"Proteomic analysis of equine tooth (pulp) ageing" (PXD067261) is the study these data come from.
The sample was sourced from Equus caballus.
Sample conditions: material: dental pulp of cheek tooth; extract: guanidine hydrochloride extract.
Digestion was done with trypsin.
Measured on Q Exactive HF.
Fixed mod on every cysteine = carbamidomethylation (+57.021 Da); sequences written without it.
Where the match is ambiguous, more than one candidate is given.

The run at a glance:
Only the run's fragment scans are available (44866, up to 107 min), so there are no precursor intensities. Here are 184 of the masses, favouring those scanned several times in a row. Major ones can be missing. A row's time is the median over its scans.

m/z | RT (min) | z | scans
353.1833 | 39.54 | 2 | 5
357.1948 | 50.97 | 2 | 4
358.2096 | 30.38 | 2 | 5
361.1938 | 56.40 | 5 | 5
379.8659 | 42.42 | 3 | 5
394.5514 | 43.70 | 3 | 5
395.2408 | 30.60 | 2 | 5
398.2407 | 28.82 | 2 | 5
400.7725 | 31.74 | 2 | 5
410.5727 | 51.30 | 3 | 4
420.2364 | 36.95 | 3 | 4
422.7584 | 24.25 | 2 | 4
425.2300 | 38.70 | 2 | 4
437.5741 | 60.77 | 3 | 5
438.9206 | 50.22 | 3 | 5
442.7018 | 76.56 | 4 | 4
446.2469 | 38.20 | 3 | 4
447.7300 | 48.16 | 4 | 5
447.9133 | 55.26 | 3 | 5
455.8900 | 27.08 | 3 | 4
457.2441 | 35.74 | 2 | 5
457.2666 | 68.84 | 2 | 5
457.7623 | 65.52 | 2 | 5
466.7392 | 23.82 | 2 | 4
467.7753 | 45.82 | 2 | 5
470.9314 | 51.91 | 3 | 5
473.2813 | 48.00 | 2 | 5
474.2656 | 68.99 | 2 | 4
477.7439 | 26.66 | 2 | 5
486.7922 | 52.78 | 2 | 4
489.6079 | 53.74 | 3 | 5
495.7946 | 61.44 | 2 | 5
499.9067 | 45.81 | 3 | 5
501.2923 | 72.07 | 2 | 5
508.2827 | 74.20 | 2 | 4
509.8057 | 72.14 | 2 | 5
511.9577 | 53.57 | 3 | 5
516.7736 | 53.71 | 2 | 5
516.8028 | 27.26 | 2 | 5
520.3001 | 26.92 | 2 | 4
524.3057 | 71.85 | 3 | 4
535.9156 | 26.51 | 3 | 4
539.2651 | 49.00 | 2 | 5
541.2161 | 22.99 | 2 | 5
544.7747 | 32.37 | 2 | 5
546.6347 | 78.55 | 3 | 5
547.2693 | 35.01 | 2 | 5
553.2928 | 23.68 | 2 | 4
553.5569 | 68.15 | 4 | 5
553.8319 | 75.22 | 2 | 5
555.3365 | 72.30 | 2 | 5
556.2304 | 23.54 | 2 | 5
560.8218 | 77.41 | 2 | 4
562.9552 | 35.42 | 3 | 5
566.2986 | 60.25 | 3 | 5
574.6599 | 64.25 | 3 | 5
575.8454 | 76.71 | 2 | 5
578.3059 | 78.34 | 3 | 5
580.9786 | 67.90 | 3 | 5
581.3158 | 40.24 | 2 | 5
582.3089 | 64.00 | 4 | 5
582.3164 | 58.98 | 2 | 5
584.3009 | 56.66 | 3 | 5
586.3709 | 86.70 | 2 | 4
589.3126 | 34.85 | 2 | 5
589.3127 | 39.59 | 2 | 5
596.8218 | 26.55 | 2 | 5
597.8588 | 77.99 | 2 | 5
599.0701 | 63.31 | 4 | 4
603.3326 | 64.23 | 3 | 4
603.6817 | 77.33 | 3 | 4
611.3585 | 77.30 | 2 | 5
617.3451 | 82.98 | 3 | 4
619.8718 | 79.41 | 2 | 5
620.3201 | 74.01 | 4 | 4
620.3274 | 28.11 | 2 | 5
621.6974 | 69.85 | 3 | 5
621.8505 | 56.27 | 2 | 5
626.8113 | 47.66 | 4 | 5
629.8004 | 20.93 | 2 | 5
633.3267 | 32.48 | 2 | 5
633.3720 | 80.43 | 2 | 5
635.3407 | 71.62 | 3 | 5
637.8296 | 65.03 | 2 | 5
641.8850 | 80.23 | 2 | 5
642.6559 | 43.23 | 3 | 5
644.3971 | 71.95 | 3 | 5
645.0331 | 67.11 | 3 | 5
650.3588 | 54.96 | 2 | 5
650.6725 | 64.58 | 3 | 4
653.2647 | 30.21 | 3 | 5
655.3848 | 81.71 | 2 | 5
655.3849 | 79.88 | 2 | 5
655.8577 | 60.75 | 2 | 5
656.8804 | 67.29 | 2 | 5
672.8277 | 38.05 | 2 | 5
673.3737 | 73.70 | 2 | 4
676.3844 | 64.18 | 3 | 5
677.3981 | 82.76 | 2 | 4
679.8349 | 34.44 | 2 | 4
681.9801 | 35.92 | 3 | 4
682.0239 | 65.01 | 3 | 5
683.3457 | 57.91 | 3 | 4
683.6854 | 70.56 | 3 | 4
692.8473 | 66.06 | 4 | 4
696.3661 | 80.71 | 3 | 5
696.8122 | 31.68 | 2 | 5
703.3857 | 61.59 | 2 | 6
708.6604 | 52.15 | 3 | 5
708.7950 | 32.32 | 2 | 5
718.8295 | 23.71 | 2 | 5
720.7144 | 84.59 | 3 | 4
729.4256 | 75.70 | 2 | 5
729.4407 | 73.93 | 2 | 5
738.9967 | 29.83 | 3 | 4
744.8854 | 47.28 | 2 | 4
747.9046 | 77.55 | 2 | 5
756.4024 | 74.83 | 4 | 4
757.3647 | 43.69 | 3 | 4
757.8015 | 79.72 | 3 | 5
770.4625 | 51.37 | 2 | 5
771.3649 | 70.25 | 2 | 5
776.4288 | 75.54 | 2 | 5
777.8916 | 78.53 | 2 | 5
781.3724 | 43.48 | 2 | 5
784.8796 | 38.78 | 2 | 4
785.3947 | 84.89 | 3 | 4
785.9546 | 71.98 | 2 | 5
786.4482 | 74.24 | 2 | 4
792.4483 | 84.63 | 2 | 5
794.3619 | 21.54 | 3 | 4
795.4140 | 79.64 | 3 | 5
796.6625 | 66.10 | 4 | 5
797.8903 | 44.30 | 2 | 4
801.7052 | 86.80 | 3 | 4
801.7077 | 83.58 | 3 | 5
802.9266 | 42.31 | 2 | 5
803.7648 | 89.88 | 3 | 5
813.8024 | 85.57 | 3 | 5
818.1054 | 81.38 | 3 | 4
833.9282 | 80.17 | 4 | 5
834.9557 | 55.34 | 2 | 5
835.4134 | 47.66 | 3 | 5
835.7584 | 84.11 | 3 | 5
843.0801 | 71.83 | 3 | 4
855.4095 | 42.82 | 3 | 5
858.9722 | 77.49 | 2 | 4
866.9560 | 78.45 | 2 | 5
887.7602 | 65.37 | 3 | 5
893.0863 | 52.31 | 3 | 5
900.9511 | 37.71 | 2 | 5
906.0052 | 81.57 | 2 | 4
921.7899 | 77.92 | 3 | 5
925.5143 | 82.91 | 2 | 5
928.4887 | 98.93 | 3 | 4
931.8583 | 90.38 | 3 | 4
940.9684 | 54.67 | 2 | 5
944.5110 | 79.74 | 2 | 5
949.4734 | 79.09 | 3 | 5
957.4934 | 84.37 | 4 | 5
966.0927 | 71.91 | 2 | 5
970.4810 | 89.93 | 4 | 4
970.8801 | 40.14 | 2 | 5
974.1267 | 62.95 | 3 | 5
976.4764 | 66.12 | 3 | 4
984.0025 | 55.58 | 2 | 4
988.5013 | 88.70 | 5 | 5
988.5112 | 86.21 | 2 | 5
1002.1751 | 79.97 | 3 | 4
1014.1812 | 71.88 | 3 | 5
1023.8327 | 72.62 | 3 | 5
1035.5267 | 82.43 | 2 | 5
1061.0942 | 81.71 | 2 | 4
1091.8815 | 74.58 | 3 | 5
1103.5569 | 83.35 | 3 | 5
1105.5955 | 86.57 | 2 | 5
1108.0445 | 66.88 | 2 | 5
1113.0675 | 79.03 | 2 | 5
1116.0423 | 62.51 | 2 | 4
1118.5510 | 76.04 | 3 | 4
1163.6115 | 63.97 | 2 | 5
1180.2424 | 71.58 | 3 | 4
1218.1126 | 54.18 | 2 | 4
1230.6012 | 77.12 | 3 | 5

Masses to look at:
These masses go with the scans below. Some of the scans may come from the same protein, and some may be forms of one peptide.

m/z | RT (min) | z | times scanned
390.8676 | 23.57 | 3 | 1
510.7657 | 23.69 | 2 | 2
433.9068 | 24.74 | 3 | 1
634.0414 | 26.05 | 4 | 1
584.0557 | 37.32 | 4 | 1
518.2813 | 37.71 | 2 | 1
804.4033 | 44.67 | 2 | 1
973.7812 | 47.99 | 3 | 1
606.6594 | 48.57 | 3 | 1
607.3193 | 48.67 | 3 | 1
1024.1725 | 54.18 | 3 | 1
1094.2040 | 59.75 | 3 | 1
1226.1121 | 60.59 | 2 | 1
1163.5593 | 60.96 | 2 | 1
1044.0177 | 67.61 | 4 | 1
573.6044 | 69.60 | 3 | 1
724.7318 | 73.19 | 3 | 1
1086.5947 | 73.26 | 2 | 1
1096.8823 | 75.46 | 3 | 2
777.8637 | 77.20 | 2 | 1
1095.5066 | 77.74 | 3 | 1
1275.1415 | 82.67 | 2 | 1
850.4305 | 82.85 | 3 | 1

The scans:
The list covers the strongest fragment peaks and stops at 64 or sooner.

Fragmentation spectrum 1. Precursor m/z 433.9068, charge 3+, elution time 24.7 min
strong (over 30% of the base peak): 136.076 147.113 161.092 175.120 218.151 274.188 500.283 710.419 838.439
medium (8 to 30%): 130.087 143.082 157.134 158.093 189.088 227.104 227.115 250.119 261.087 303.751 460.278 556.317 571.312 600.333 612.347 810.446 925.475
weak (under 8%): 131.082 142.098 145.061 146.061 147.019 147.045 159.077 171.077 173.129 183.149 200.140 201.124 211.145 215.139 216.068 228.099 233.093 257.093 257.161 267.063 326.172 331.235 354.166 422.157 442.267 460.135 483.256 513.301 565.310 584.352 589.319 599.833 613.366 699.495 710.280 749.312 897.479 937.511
Sequence: TSSASRPLPEVR - secure
From: SH3 and PX domain-containing protein 2B (SH3PXD2B, A0A9L0TJR0)
Explained peaks: y1 +R 175.12 | y2 +V 274.19 | y4 +PE 500.28 | y5 +L 613.37 | y6 +P 710.42 | y10++ 556.32 | y11++ +S 599.83 | b2 +TS 189.09 | b9 897.48 | y1-NH3 158.09 | y2-NH3 257.16 | y4-NH3 483.26 | b2-H2O 171.08 | a2 161.09 | PEV internal 326.17

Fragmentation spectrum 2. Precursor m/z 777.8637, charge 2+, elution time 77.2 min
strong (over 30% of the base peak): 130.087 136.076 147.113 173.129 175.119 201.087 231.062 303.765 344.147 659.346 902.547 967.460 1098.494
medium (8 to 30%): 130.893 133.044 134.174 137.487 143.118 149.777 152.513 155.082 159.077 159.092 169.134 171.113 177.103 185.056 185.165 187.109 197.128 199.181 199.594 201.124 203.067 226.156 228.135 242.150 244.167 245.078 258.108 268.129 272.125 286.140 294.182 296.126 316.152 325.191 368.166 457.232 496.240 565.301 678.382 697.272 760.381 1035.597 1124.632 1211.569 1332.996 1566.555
Sequence: DDIIMCEIGDVFK - secure
From: Sorting and assembly machinery component 50 homolog (SAMM50, F6WBL7)
Explained peaks: y1 +K 147.11 | y2 +F 294.18 | y5 +GDV 565.30 | y6 +I 678.38 | y8 +CE 967.46 | y9 +M 1098.49 | y10 +I 1211.57 | b2 +DD 231.06 | b3 +I 344.15 | b4 +I 457.23 | y1-NH3 130.09 | a2 203.07 | a3 316.15 | GDV internal 272.13 | IGD internal 286.14 | Imm-C(cam) 133.04

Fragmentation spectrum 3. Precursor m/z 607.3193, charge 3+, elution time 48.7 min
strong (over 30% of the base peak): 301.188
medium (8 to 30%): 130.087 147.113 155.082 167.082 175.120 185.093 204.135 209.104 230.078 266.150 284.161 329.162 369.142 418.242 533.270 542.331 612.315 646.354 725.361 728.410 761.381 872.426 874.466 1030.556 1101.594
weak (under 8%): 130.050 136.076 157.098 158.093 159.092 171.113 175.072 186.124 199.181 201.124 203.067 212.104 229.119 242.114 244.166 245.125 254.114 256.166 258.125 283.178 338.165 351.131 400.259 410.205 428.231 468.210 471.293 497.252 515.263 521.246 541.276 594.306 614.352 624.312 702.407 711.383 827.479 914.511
Sequence: LGPGSPAHAGVLDLDGVSR as its M+2 isotope - probable
From: SH3 and PX domain-containing protein 2B (SH3PXD2B, A0A9L0TJR0)
Explained peaks: y1 +R 175.12 | y4 +GVS 418.24 | y5 +D 533.27 | y6 +L 646.35 | y7 +D 761.38 | y8 +L 874.47 | y10 +GV 1030.56 | y11 +A 1101.59 | b2 +LG 171.11 | y1-NH3 158.09 | y2-NH3 245.13 | y5-H2O 515.26 | GPG internal 212.10 | PGS internal 242.11 | PGSPA internal 410.21

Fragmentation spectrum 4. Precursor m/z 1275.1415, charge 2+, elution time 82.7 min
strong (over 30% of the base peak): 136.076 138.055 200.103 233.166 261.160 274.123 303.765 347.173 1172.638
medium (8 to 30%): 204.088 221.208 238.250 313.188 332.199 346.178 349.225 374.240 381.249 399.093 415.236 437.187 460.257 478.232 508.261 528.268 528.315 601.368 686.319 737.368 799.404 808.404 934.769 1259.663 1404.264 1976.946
Sequence: LFAQLAGDDMEVSPTELMNILNK - probable
From: Calpain small subunit 1 (CAPNS1, A0A3Q2KXP3)
Explained peaks: y3 +LNK 374.24 | y5 +NI 601.37 | y10 1172.64 | y11 +S 1259.66 | y18 1976.95 | b2 +LF 261.16 | b3 +A 332.20 | b4 +Q 460.26 | b8-NH3 799.40 | a2 233.17 | AQL internal 313.19 | FAQ internal 347.17 | PTELMN internal 686.32

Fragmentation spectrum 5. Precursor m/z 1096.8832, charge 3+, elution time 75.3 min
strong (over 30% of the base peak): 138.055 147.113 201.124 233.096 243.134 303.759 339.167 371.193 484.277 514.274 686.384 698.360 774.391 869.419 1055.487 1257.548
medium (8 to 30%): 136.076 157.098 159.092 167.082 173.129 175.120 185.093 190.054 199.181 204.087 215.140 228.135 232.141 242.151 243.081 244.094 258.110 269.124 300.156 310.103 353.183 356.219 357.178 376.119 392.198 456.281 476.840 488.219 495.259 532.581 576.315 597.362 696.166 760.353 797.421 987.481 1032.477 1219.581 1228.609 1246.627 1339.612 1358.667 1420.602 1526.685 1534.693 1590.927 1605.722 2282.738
Sequence: LEQLIPDTPYSVNIVALYSDGEGNPSPGQGR as its M+2 isotope - favoured; alternatively LEQLIPDTPYSVN[+0.9840]IVALYSDGEGNPSPGQGR as its M+1 isotope - outside chance
A deamidated peptide is hard to tell from a heavier isotope of the unmodified one.
From: Collagen alpha-1(XII) chain (COL12A1, A0A3Q2HPX3)
Explained peaks under the best match: y1 +R 175.12 | y2 +G 232.14 | y5 +PGQ 514.27 | y7 +PS 698.36 | y9 +GN 869.42 | y11 +GE 1055.49 | y13 +SD 1257.55 | y14 +Y 1420.60 | b2 +LE 243.13 | b3 +Q 371.19 | b4 +L 484.28 | b5 +I 597.36 | b3-H2O 353.18 | a2 215.14 | a4 456.28 | PS-CO internal 157.10 | PS-H2O internal 167.08 | PS internal 185.09 | NI internal 228.14 | QL internal 242.15 | GEG internal 244.09 | EQ internal 258.11 | GNP internal 269.12 | PSPG internal 339.17 | Imm-Y 136.08

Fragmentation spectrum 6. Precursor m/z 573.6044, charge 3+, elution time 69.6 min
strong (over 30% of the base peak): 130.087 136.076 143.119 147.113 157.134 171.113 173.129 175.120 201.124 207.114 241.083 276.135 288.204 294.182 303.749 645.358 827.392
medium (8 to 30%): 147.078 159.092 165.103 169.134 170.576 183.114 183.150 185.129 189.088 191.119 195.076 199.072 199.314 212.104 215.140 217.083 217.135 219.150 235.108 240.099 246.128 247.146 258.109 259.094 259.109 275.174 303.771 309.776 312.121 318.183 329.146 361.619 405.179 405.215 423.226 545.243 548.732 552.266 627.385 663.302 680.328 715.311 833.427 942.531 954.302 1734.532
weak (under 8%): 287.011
Sequence: SFQEALSEFQEEFK - secure
From: Tetraspanin (TSPAN8, H9H043)
Explained peaks: y1 +K 147.11 | y2 +F 294.18 | y3 +E 423.23 | y4 +E 552.27 | y5 +Q 680.33 | y6 +F 827.39 | b2 +SF 235.11 | y1-NH3 130.09 | y3-H2O 405.22 | y5-NH3 663.30 | b5-H2O 545.24 | a2 207.11 | QEA internal 329.15 | FQE internal 405.18

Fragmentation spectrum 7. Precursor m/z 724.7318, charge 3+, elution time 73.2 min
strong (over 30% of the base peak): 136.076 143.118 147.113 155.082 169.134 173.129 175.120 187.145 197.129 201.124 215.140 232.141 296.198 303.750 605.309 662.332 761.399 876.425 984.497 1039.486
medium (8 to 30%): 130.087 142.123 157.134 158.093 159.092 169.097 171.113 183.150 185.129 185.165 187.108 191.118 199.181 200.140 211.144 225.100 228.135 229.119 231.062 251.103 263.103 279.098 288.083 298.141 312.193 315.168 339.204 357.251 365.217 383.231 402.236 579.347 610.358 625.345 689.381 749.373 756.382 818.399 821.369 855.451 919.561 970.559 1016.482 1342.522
Sequence: TLPVPVVSLNIYDVGPTTMR - probable
From: Collagen alpha-1(XII) chain (COL12A1, A0A3Q2HPX3)
Explained peaks: y1 +R 175.12 | y5 605.31 | y6 +G 662.33 | y7 +V 761.40 | y8 +D 876.43 | y9 +Y 1039.49 | b2 +TL 215.14 | b3 +P 312.19 | y1-NH3 158.09 | b2-H2O 197.13 | a2 187.15 | GP internal 155.08 | VS-H2O internal 169.10 | SL-CO internal 173.13 | LP-CO internal 183.15 | VS internal 187.11 | LN-CO internal 200.14 | SL internal 201.12 | LP internal 211.14 | LN internal 228.14 | YD-CO internal 251.10 | YD internal 279.10 | VPV internal 296.20 | SLN internal 315.17 | PVVS internal 383.23 | PVVSLN internal 610.36 | Imm-Y 136.08

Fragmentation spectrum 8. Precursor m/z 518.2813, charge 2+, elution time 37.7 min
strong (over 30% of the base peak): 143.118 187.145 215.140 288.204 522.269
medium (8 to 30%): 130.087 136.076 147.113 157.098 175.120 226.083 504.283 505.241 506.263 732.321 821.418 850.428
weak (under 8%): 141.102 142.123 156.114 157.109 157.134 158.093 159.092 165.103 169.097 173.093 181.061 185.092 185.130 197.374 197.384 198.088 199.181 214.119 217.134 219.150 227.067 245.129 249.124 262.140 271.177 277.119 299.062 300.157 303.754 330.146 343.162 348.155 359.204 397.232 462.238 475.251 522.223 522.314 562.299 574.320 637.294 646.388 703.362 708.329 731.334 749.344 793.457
Sequence: TLLADPSYR - secure
From: Stress-induced-phosphoprotein 1 (STIP1, F7E1X2)
Explained peaks: y1 +R 175.12 | y4 +PSY 522.27 | y5 +D 637.29 | y6 +A 708.33 | y7 +L 821.42 | b2 +TL 215.14 | y1-H2O 157.11 | y1-NH3 158.09 | y4-NH3 505.24 | a2 187.15 | LA-CO internal 157.13 | LA internal 185.13 | LAD internal 300.16 | PSY-H2O internal 330.15 | PSY internal 348.16 | Imm-Y 136.08
Looks chimeric with: SPFEVNVDK, charge 2, m/z 517.76; its peaks: y1 147.11 | b2 185.09 | y2 262.14 | y4 475.25 | y5 574.32 | y6 703.36 | y7 850.43

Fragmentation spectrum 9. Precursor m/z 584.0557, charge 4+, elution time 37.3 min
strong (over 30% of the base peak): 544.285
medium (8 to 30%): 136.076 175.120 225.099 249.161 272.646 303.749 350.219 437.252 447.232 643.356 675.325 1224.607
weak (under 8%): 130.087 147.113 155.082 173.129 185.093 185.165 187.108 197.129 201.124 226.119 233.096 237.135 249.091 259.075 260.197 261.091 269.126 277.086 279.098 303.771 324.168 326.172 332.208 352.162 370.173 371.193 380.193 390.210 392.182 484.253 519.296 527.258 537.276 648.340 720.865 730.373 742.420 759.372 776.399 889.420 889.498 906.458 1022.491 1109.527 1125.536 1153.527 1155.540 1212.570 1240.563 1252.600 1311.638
Sequence: IVHSPEAGTRPPESMVVPGNTR as its M+2 isotope - probable
From: Collagen alpha-1(XII) chain (COL12A1, A0A3Q2HPX3)
Explained peaks: y1 +R 175.12 | y3 +NT 390.21 | y4 +G 447.23 | y5 +P 544.29 | y5++ 272.65 | y6 +V 643.36 | y7 +V 742.42 | b3 +IVH 350.22 | b4 +S 437.25 | y5-NH3 527.26 | b3-H2O 332.21 | b14-H2O++ 720.87 | a2 185.17 | PG internal 155.08 | SP internal 185.09 | VP internal 197.13 | HS internal 225.10 | VH internal 237.14 | PGN internal 269.13 | VHS internal 324.17 | PGNT internal 370.17

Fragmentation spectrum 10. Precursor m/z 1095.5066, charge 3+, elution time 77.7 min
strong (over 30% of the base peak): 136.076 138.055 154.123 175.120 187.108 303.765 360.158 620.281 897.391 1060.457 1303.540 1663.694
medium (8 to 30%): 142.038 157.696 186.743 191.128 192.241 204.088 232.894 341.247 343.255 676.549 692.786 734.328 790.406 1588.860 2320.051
Sequence: TAGYGINILGM[+15.9949]DPLSTPFDNEYYNGLCDR as its M+2 isotope - uncertain; alternatively TAGYGINILGMDPLSTP[+15.9949]FDNEYYNGLCDR as its M+2 isotope - outside chance; alternatively TAGYGINILGMDP[+15.9949]LSTPFDNEYYNGLCDR as its M+2 isotope - outside chance
Same sequence; the site is what is uncertain.
From: Complement component C9 (C9, P48770)
Explained peaks under the best match: y1 +R 175.12 | y5 620.28 | y6 +N 734.33 | y7 +Y 897.39 | y8 +Y 1060.46 | y10 +NE 1303.54 | b8 790.41 | PFD internal 360.16 | Imm-Y 136.08

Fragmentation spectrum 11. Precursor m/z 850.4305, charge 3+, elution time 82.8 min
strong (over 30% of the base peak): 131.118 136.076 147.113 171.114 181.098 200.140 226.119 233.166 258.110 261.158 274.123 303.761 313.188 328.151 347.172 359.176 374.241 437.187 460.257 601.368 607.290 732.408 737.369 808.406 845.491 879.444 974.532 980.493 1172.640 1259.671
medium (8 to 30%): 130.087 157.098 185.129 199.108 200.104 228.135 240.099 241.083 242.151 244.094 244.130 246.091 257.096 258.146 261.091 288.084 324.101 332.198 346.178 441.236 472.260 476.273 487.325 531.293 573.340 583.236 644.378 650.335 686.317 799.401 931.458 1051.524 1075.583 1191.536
The same neutral mass as scan 4, in a different charge state and at about the same time. The peaks in common include that scan's b2, b3, b4, y3, y5, y10 and y11.
Sequence: LFAQLAGDDMEVSPTELMNILNK - secure
From: Calpain small subunit 1 (CAPNS1, A0A3Q2KXP3)
Explained peaks: y1 +K 147.11 | y3 +LN 374.24 | y4 +I 487.33 | y5 +N 601.37 | y6 +M 732.41 | y7 +L 845.49 | y8 +E 974.53 | y9 +T 1075.58 | y10 +P 1172.64 | y11 +S 1259.67 | b2 +LF 261.16 | b3 +A 332.20 | b4 +Q 460.26 | b5 +L 573.34 | b6 +A 644.38 | b9 +GDD 931.46 | b11 +ME 1191.54 | y1-NH3 130.09 | y2-NH3 244.13 | b8-NH3 799.40 | a2 233.17 | LAG internal 242.15 | AGD internal 244.09 | GDD internal 288.08 | AQL internal 313.19 | PTE internal 328.15 | FAQ internal 347.17 | LMN internal 359.18 | PTEL internal 441.24 | LMNI internal 472.26 | PTELMN internal 686.32
Looks chimeric with: LCYVALDFEQEMATAASSSSLEK, charge 3, m/z 850.73; its peaks: b2 274.12 | b3 437.19 | y4 476.27 | b5 607.29 | y6 650.34 | y7 737.37 | y8 808.41 | y9 879.44 | y10 980.49 | y11 1051.52

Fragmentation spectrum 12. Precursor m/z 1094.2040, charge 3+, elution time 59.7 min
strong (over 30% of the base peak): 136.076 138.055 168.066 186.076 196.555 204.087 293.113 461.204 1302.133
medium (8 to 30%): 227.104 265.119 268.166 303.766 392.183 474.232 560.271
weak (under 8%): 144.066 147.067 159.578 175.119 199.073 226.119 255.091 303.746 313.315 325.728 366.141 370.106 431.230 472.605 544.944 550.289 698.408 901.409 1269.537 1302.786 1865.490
Sequence: YEVSVVPEYFSGPGSPLTGNAATEEVRGNPR as its M+1 isotope - uncertain
From: Collagen alpha-1(XII) chain (COL12A1, A0A3Q2HPX3), if the peptide is right
Explained peaks: y1 +R 175.12 | y6 698.41 | y25++ 1302.13 | b2 +YE 293.11 | b3 +V 392.18 | b4-H2O 461.20 | b5-H2O 560.27 | a2 265.12 | Imm-Y 136.08

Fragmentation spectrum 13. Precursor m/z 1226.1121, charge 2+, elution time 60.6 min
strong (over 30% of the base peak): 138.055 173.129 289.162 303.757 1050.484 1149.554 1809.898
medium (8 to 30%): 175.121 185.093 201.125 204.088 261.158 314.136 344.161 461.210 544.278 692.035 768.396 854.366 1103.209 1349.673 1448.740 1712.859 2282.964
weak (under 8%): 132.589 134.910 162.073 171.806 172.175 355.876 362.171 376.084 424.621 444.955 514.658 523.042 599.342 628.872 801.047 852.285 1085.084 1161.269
Sequence: SLQPDTPYTVTVVPVYTEGDGGR - secure
From: Collagen alpha-1(XII) chain (COL12A1, A0A3Q2HPX3)
Explained peaks: y1 +R 175.12 | y3 +GG 289.16 | y5 +GD 461.21 | y8 +YTE 854.37 | y10 +PV 1050.48 | y11 +V 1149.55 | y13 +TV 1349.67 | y14 +V 1448.74 | y16 +YT 1712.86 | y17 +P 1809.90 | b2 +SL 201.13 | a2 173.13 | PDT internal 314.14 | TPY-H2O internal 344.16 | TPY internal 362.17

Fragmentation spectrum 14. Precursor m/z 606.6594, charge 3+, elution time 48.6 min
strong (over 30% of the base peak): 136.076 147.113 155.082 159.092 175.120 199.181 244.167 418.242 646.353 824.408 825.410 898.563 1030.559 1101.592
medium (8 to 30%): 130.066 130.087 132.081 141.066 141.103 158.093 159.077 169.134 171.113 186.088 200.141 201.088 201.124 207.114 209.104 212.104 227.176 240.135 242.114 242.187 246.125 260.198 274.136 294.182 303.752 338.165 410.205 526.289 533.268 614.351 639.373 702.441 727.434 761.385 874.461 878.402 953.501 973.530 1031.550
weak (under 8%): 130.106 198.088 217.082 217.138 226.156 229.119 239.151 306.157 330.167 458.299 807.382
Sequence: LGPGSPAHAGVLDLDGVSR - secure
From: SH3 and PX domain-containing protein 2B (SH3PXD2B, A0A9L0TJR0)
Explained peaks: y1 +R 175.12 | y4 +GVS 418.24 | y5 +D 533.27 | y6 +L 646.35 | y7 +D 761.39 | y8 +L 874.46 | y9 +V 973.53 | y10 +G 1030.56 | y11 +A 1101.59 | b2 +LG 171.11 | y1-NH3 158.09 | GPG internal 212.10 | PGS internal 242.11 | PAH internal 306.16 | PGSPA internal 410.21

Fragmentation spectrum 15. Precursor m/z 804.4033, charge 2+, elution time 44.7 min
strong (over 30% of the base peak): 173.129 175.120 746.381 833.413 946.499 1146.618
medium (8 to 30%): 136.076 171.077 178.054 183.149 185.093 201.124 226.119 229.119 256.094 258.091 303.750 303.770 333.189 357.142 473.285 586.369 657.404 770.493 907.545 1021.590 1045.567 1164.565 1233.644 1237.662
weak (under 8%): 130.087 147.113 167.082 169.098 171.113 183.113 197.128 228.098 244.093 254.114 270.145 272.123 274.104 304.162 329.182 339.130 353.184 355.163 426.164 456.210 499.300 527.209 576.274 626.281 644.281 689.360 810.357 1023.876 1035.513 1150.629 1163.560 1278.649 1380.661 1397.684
Sequence: GDTTSTVLSGLNEGTR - secure
From: Collagen alpha-1(XII) chain (COL12A1, A0A3Q2HPX3)
Explained peaks: y1 +R 175.12 | y3 +GT 333.19 | y5 +NE 576.27 | y6 +L 689.36 | y7 +G 746.38 | y8 +S 833.41 | y9 +L 946.50 | y10 +V 1045.57 | y11 +T 1146.62 | y12 +S 1233.64 | b3 +GDT 274.10 | b3-H2O 256.09 | b4-H2O 357.14 | GL internal 171.11 | TV-CO internal 173.13 | TV-H2O internal 183.11 | TV internal 201.12 | NE internal 244.09

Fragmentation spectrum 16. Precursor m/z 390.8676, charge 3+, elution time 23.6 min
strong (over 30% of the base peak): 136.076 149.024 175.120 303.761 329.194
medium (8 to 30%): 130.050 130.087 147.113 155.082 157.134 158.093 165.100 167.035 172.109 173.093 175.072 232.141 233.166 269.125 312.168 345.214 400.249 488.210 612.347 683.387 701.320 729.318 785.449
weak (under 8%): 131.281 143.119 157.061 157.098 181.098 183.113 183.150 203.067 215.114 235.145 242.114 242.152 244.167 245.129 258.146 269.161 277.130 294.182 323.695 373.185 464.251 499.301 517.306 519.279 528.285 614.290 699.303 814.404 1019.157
Sequence: DSERPSGIPGR - secure
From: a variant or close relative of Immmunoglobulin lambda light chain variable region (IGL, A0A0A1E417)
Explained peaks: y1 +R 175.12 | y2 +G 232.14 | y3 +P 329.19 | y3++ 165.10 | y5 +GI 499.30 | y7 +PS 683.39 | y10++ +SER 528.29 | b2 +DS 203.07 | b4 +ER 488.21 | b7 +PSG 729.32 | y1-NH3 158.09 | y2-NH3 215.11 | y3-NH3 312.17 | y10-H2O++ 519.28 | a2 175.07 | a7 701.32 | PG internal 155.08 | PSG internal 242.11 | SGI internal 258.15 | SER internal 373.19

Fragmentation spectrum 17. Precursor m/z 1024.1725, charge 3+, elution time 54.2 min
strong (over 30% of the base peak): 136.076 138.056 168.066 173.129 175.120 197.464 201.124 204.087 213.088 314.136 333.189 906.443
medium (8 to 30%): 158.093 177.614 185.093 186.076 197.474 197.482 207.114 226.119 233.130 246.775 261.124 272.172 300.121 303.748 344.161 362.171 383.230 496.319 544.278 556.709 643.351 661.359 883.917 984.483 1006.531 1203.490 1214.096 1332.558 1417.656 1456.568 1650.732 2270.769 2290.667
Sequence: SLQPDTPYTVTVVPVYTEGDGGRTSDTGR as its M+2 isotope - uncertain
From: Collagen alpha-1(XII) chain (COL12A1, A0A3Q2HPX3), if the peptide is right
Explained peaks: y1 +R 175.12 | y3 +TG 333.19 | y9 906.44 | y17++ 883.92 | y23++ 1214.10 | b2 +SL 201.12 | y1-NH3 158.09 | y16-NH3 1650.73 | a2 173.13 | PDT internal 314.14 | TPY-H2O internal 344.16 | TPY internal 362.17 | PYTVTV internal 661.36 | Imm-Y 136.08

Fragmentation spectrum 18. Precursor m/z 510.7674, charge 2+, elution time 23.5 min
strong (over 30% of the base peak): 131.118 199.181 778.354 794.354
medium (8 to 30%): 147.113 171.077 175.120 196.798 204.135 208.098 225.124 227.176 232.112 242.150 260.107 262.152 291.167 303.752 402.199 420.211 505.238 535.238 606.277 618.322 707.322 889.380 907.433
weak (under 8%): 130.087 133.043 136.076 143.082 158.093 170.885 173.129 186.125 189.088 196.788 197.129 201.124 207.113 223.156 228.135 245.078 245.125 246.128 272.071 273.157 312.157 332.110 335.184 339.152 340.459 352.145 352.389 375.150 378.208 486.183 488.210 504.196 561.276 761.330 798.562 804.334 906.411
Sequence: LLSTADESGK - secure
From: Tetraspanin (TSPAN8, H9H043)
Explained peaks: y1 +K 147.11 | y2 +G 204.14 | y3 +S 291.17 | y4 +E 420.21 | y5 +D 535.24 | y6 +A 606.28 | y7 +T 707.32 | y8 +S 794.35 | y9 +L 907.43 | b2 +LL 227.18 | y1-NH3 130.09 | y2-H2O 186.13 | y3-H2O 273.16 | y4-H2O 402.20 | a2 199.18 | ST-H2O internal 171.08 | LS-CO internal 173.13 | ST internal 189.09 | LS internal 201.12 | DE internal 245.08 | DES internal 332.11 | STAD internal 375.15

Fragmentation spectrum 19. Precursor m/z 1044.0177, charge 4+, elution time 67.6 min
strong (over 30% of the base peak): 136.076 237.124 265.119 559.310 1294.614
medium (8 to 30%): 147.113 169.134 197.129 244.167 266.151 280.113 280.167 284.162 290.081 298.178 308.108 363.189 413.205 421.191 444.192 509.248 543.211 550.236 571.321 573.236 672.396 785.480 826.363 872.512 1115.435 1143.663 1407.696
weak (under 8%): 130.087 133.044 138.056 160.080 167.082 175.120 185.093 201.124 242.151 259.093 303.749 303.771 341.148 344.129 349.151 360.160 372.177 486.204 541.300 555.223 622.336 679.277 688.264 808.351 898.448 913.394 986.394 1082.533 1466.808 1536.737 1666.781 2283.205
Sequence: no reliable match
Several fragments fit a peptide of similar m/z: CFIEEIPDETMVIGNYR, charge 2, m/z 1043.49; its peaks: y1 175.12 | b2 308.11 | b3 421.19 | y4 509.25 | b4 550.24 | b5 679.28 | y9 1082.53 | y11 1294.61 | y12 1407.70 | y13 1536.74

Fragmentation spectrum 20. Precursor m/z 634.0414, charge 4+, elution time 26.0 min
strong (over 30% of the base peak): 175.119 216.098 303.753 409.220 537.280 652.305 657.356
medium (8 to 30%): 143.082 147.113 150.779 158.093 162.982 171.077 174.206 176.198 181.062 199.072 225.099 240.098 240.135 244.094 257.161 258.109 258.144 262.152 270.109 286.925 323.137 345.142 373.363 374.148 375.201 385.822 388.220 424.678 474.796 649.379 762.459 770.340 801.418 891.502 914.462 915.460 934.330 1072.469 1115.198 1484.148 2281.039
Sequence: SQEKPSADGESSHQAVGGQDGAFSR as its M+1 isotope - probable
From: SH3 and PX domain-containing protein 2B (SH3PXD2B, A0A9L0TJR0)
Explained peaks: y1 +R 175.12 | y2 +S 262.15 | y3 +F 409.22 | y5 +GA 537.28 | y6 +D 652.31 | b2 +SQ 216.10 | b3 +E 345.14 | b15++ 770.34 | y1-NH3 158.09 | b2-NH3 199.07 | ADG internal 244.09

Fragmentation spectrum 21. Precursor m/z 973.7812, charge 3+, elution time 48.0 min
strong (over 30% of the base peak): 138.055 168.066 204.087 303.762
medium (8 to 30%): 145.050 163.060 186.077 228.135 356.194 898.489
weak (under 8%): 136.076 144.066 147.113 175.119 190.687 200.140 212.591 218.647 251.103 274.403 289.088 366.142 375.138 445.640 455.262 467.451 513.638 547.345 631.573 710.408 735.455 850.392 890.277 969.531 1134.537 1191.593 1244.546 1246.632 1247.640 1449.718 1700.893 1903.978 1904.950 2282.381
Sequence: NLQVYN[+1216.4229]ATSYSLTVK as its M+2 isotope - probable
From: Collagen alpha-1(XII) chain (COL12A1, A0A3Q2HPX3)
Explained peaks: y1 +K 147.11 | y5 547.35 | y6 +Y 710.41 | y8 +TS 898.49 | y9 +A 969.53 | y11 +YN 1246.63 | b2 +NL 228.14 | b3 +Q 356.19 | b4 +V 455.26 | a2 200.14 | HexNAc fragment oxonium 138.06 | HexNAc fragment oxonium 144.07 | HexNAc-2H2O oxonium 168.07 | HexNAc-H2O oxonium 186.08 | HexNAc oxonium 204.09 | HexHexNAc oxonium 366.14 | Y0 1700.89 | Y1 1903.98 | SY internal 251.10 | Imm-Y 136.08 | y11 isotope 1247.64

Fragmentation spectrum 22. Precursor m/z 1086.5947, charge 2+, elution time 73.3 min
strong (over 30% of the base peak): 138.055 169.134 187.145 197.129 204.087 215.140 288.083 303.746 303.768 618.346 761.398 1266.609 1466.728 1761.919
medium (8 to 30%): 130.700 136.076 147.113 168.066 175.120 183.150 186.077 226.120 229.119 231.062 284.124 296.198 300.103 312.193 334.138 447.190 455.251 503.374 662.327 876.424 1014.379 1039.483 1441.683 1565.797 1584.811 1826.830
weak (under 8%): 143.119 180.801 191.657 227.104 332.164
The same neutral mass as scan 7, at another charge and at about the same time. The peaks in common include scan 7's b2, b3, y1, y6, y7, y8 and y9.
Sequence: TLPVPVVSLNIYDVGPTTMR - secure
From: Collagen alpha-1(XII) chain (COL12A1, A0A3Q2HPX3)
Explained peaks: y1 +R 175.12 | y6 662.33 | y7 +V 761.40 | y8 +D 876.42 | y9 +Y 1039.48 | y11 +NI 1266.61 | y13 +SL 1466.73 | y14 +V 1565.80 | y16 +PV 1761.92 | b2 +TL 215.14 | b3 +P 312.19 | b2-H2O 197.13 | a2 187.15 | VPV internal 296.20 | Imm-Y 136.08

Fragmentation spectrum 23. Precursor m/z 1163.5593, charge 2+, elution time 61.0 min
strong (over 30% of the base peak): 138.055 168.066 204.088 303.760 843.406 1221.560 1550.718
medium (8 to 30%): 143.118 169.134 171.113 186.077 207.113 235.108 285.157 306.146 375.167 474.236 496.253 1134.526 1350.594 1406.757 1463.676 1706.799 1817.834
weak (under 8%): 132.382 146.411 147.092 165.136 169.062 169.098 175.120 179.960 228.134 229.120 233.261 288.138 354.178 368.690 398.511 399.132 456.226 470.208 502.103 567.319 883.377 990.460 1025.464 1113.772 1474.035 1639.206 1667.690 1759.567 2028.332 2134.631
Sequence: SFASVQGVSLESGSFPSYSAYR - secure
From: Collagen alpha-1(XII) chain (COL12A1, A0A3Q2HPX3)
Explained peaks: y1 +R 175.12 | y4 +SAY 496.25 | y7 +PSY 843.41 | y8 +F 990.46 | y10 +GS 1134.53 | y11 +S 1221.56 | y12 +E 1350.59 | y13 +L 1463.68 | y14 +S 1550.72 | y16 +GV 1706.80 | b2 +SF 235.11 | b3 +A 306.15 | y17-NH3 1817.83 | b3-H2O 288.14 | b4-H2O 375.17 | b5-H2O 474.24 | a2 207.11 | VQ internal 228.13 | VQG internal 285.16

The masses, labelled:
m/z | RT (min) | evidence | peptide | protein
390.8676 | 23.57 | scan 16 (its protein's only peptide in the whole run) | DSERPSGIPGR | a variant or close relative of IGL (rests on one peptide)
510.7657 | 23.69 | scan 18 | LLSTADESGK | TSPAN8
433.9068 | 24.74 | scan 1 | TSSASRPLPEVR | SH3PXD2B
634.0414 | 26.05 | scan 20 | SQEKPSADGESSHQAVGGQDGAFSR as its M+1 isotope | SH3PXD2B
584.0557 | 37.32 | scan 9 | IVHSPEAGTRPPESMVVPGNTR as its M+2 isotope | COL12A1
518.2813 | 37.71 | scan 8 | TLLADPSYR | STIP1
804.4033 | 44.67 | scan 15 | GDTTSTVLSGLNEGTR | COL12A1
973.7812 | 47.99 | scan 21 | NLQVYN[+1216.4229]ATSYSLTVK as its M+2 isotope | COL12A1
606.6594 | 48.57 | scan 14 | LGPGSPAHAGVLDLDGVSR | SH3PXD2B
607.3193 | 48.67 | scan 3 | LGPGSPAHAGVLDLDGVSR as its M+2 isotope | SH3PXD2B
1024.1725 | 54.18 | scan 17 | SLQPDTPYTVTVVPVYTEGDGGRTSDTGR as its M+2 isotope (uncertain) | COL12A1, if the peptide is right
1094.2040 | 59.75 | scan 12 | YEVSVVPEYFSGPGSPLTGNAATEEVRGNPR as its M+1 isotope (uncertain) | COL12A1, if the peptide is right
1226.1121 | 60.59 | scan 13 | SLQPDTPYTVTVVPVYTEGDGGR | COL12A1
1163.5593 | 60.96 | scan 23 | SFASVQGVSLESGSFPSYSAYR | COL12A1
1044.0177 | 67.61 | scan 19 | unknown | -
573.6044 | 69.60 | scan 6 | SFQEALSEFQEEFK | TSPAN8
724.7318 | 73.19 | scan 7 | TLPVPVVSLNIYDVGPTTMR | COL12A1
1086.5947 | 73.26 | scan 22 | TLPVPVVSLNIYDVGPTTMR | COL12A1
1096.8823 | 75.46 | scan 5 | LEQLIPDTPYSVNIVALYSDGEGNPSPGQGR as its M+2 isotope (uncertain) | COL12A1
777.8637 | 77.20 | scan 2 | DDIIMCEIGDVFK | SAMM50
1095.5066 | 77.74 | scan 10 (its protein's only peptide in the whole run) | TAGYGINILGM[+15.9949]DPLSTPFDNEYYNGLCDR as its M+2 isotope (site uncertain) | C9 (rests on one peptide)
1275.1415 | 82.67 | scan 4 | LFAQLAGDDMEVSPTELMNILNK | CAPNS1
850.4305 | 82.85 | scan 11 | LFAQLAGDDMEVSPTELMNILNK | CAPNS1

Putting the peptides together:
- Scans 1, 3, 14 and 20: 3 peptides of SH3 and PX domain-containing protein 2B (SH3PXD2B, A0A9L0TJR0). These scans cover residues 316-334, 702-726 and 796-807 of its 938 residues.
- Scans 5, 7, 9, 13, 15, 21, 22 and 23: 7 peptides of Collagen alpha-1(XII) chain (COL12A1, A0A3Q2HPX3). These scans cover residues 863-878, 1472-1491, 1760-1774, 1904-1926, 1968-1989, 1993-2023 and 2535-2556 of its 3120 residues. Scans 12 and 17 may belong here too.
- Scans 6 and 18: 2 peptides of Tetraspanin (TSPAN8, H9H043). These scans cover residues 127-150 of its 238 residues.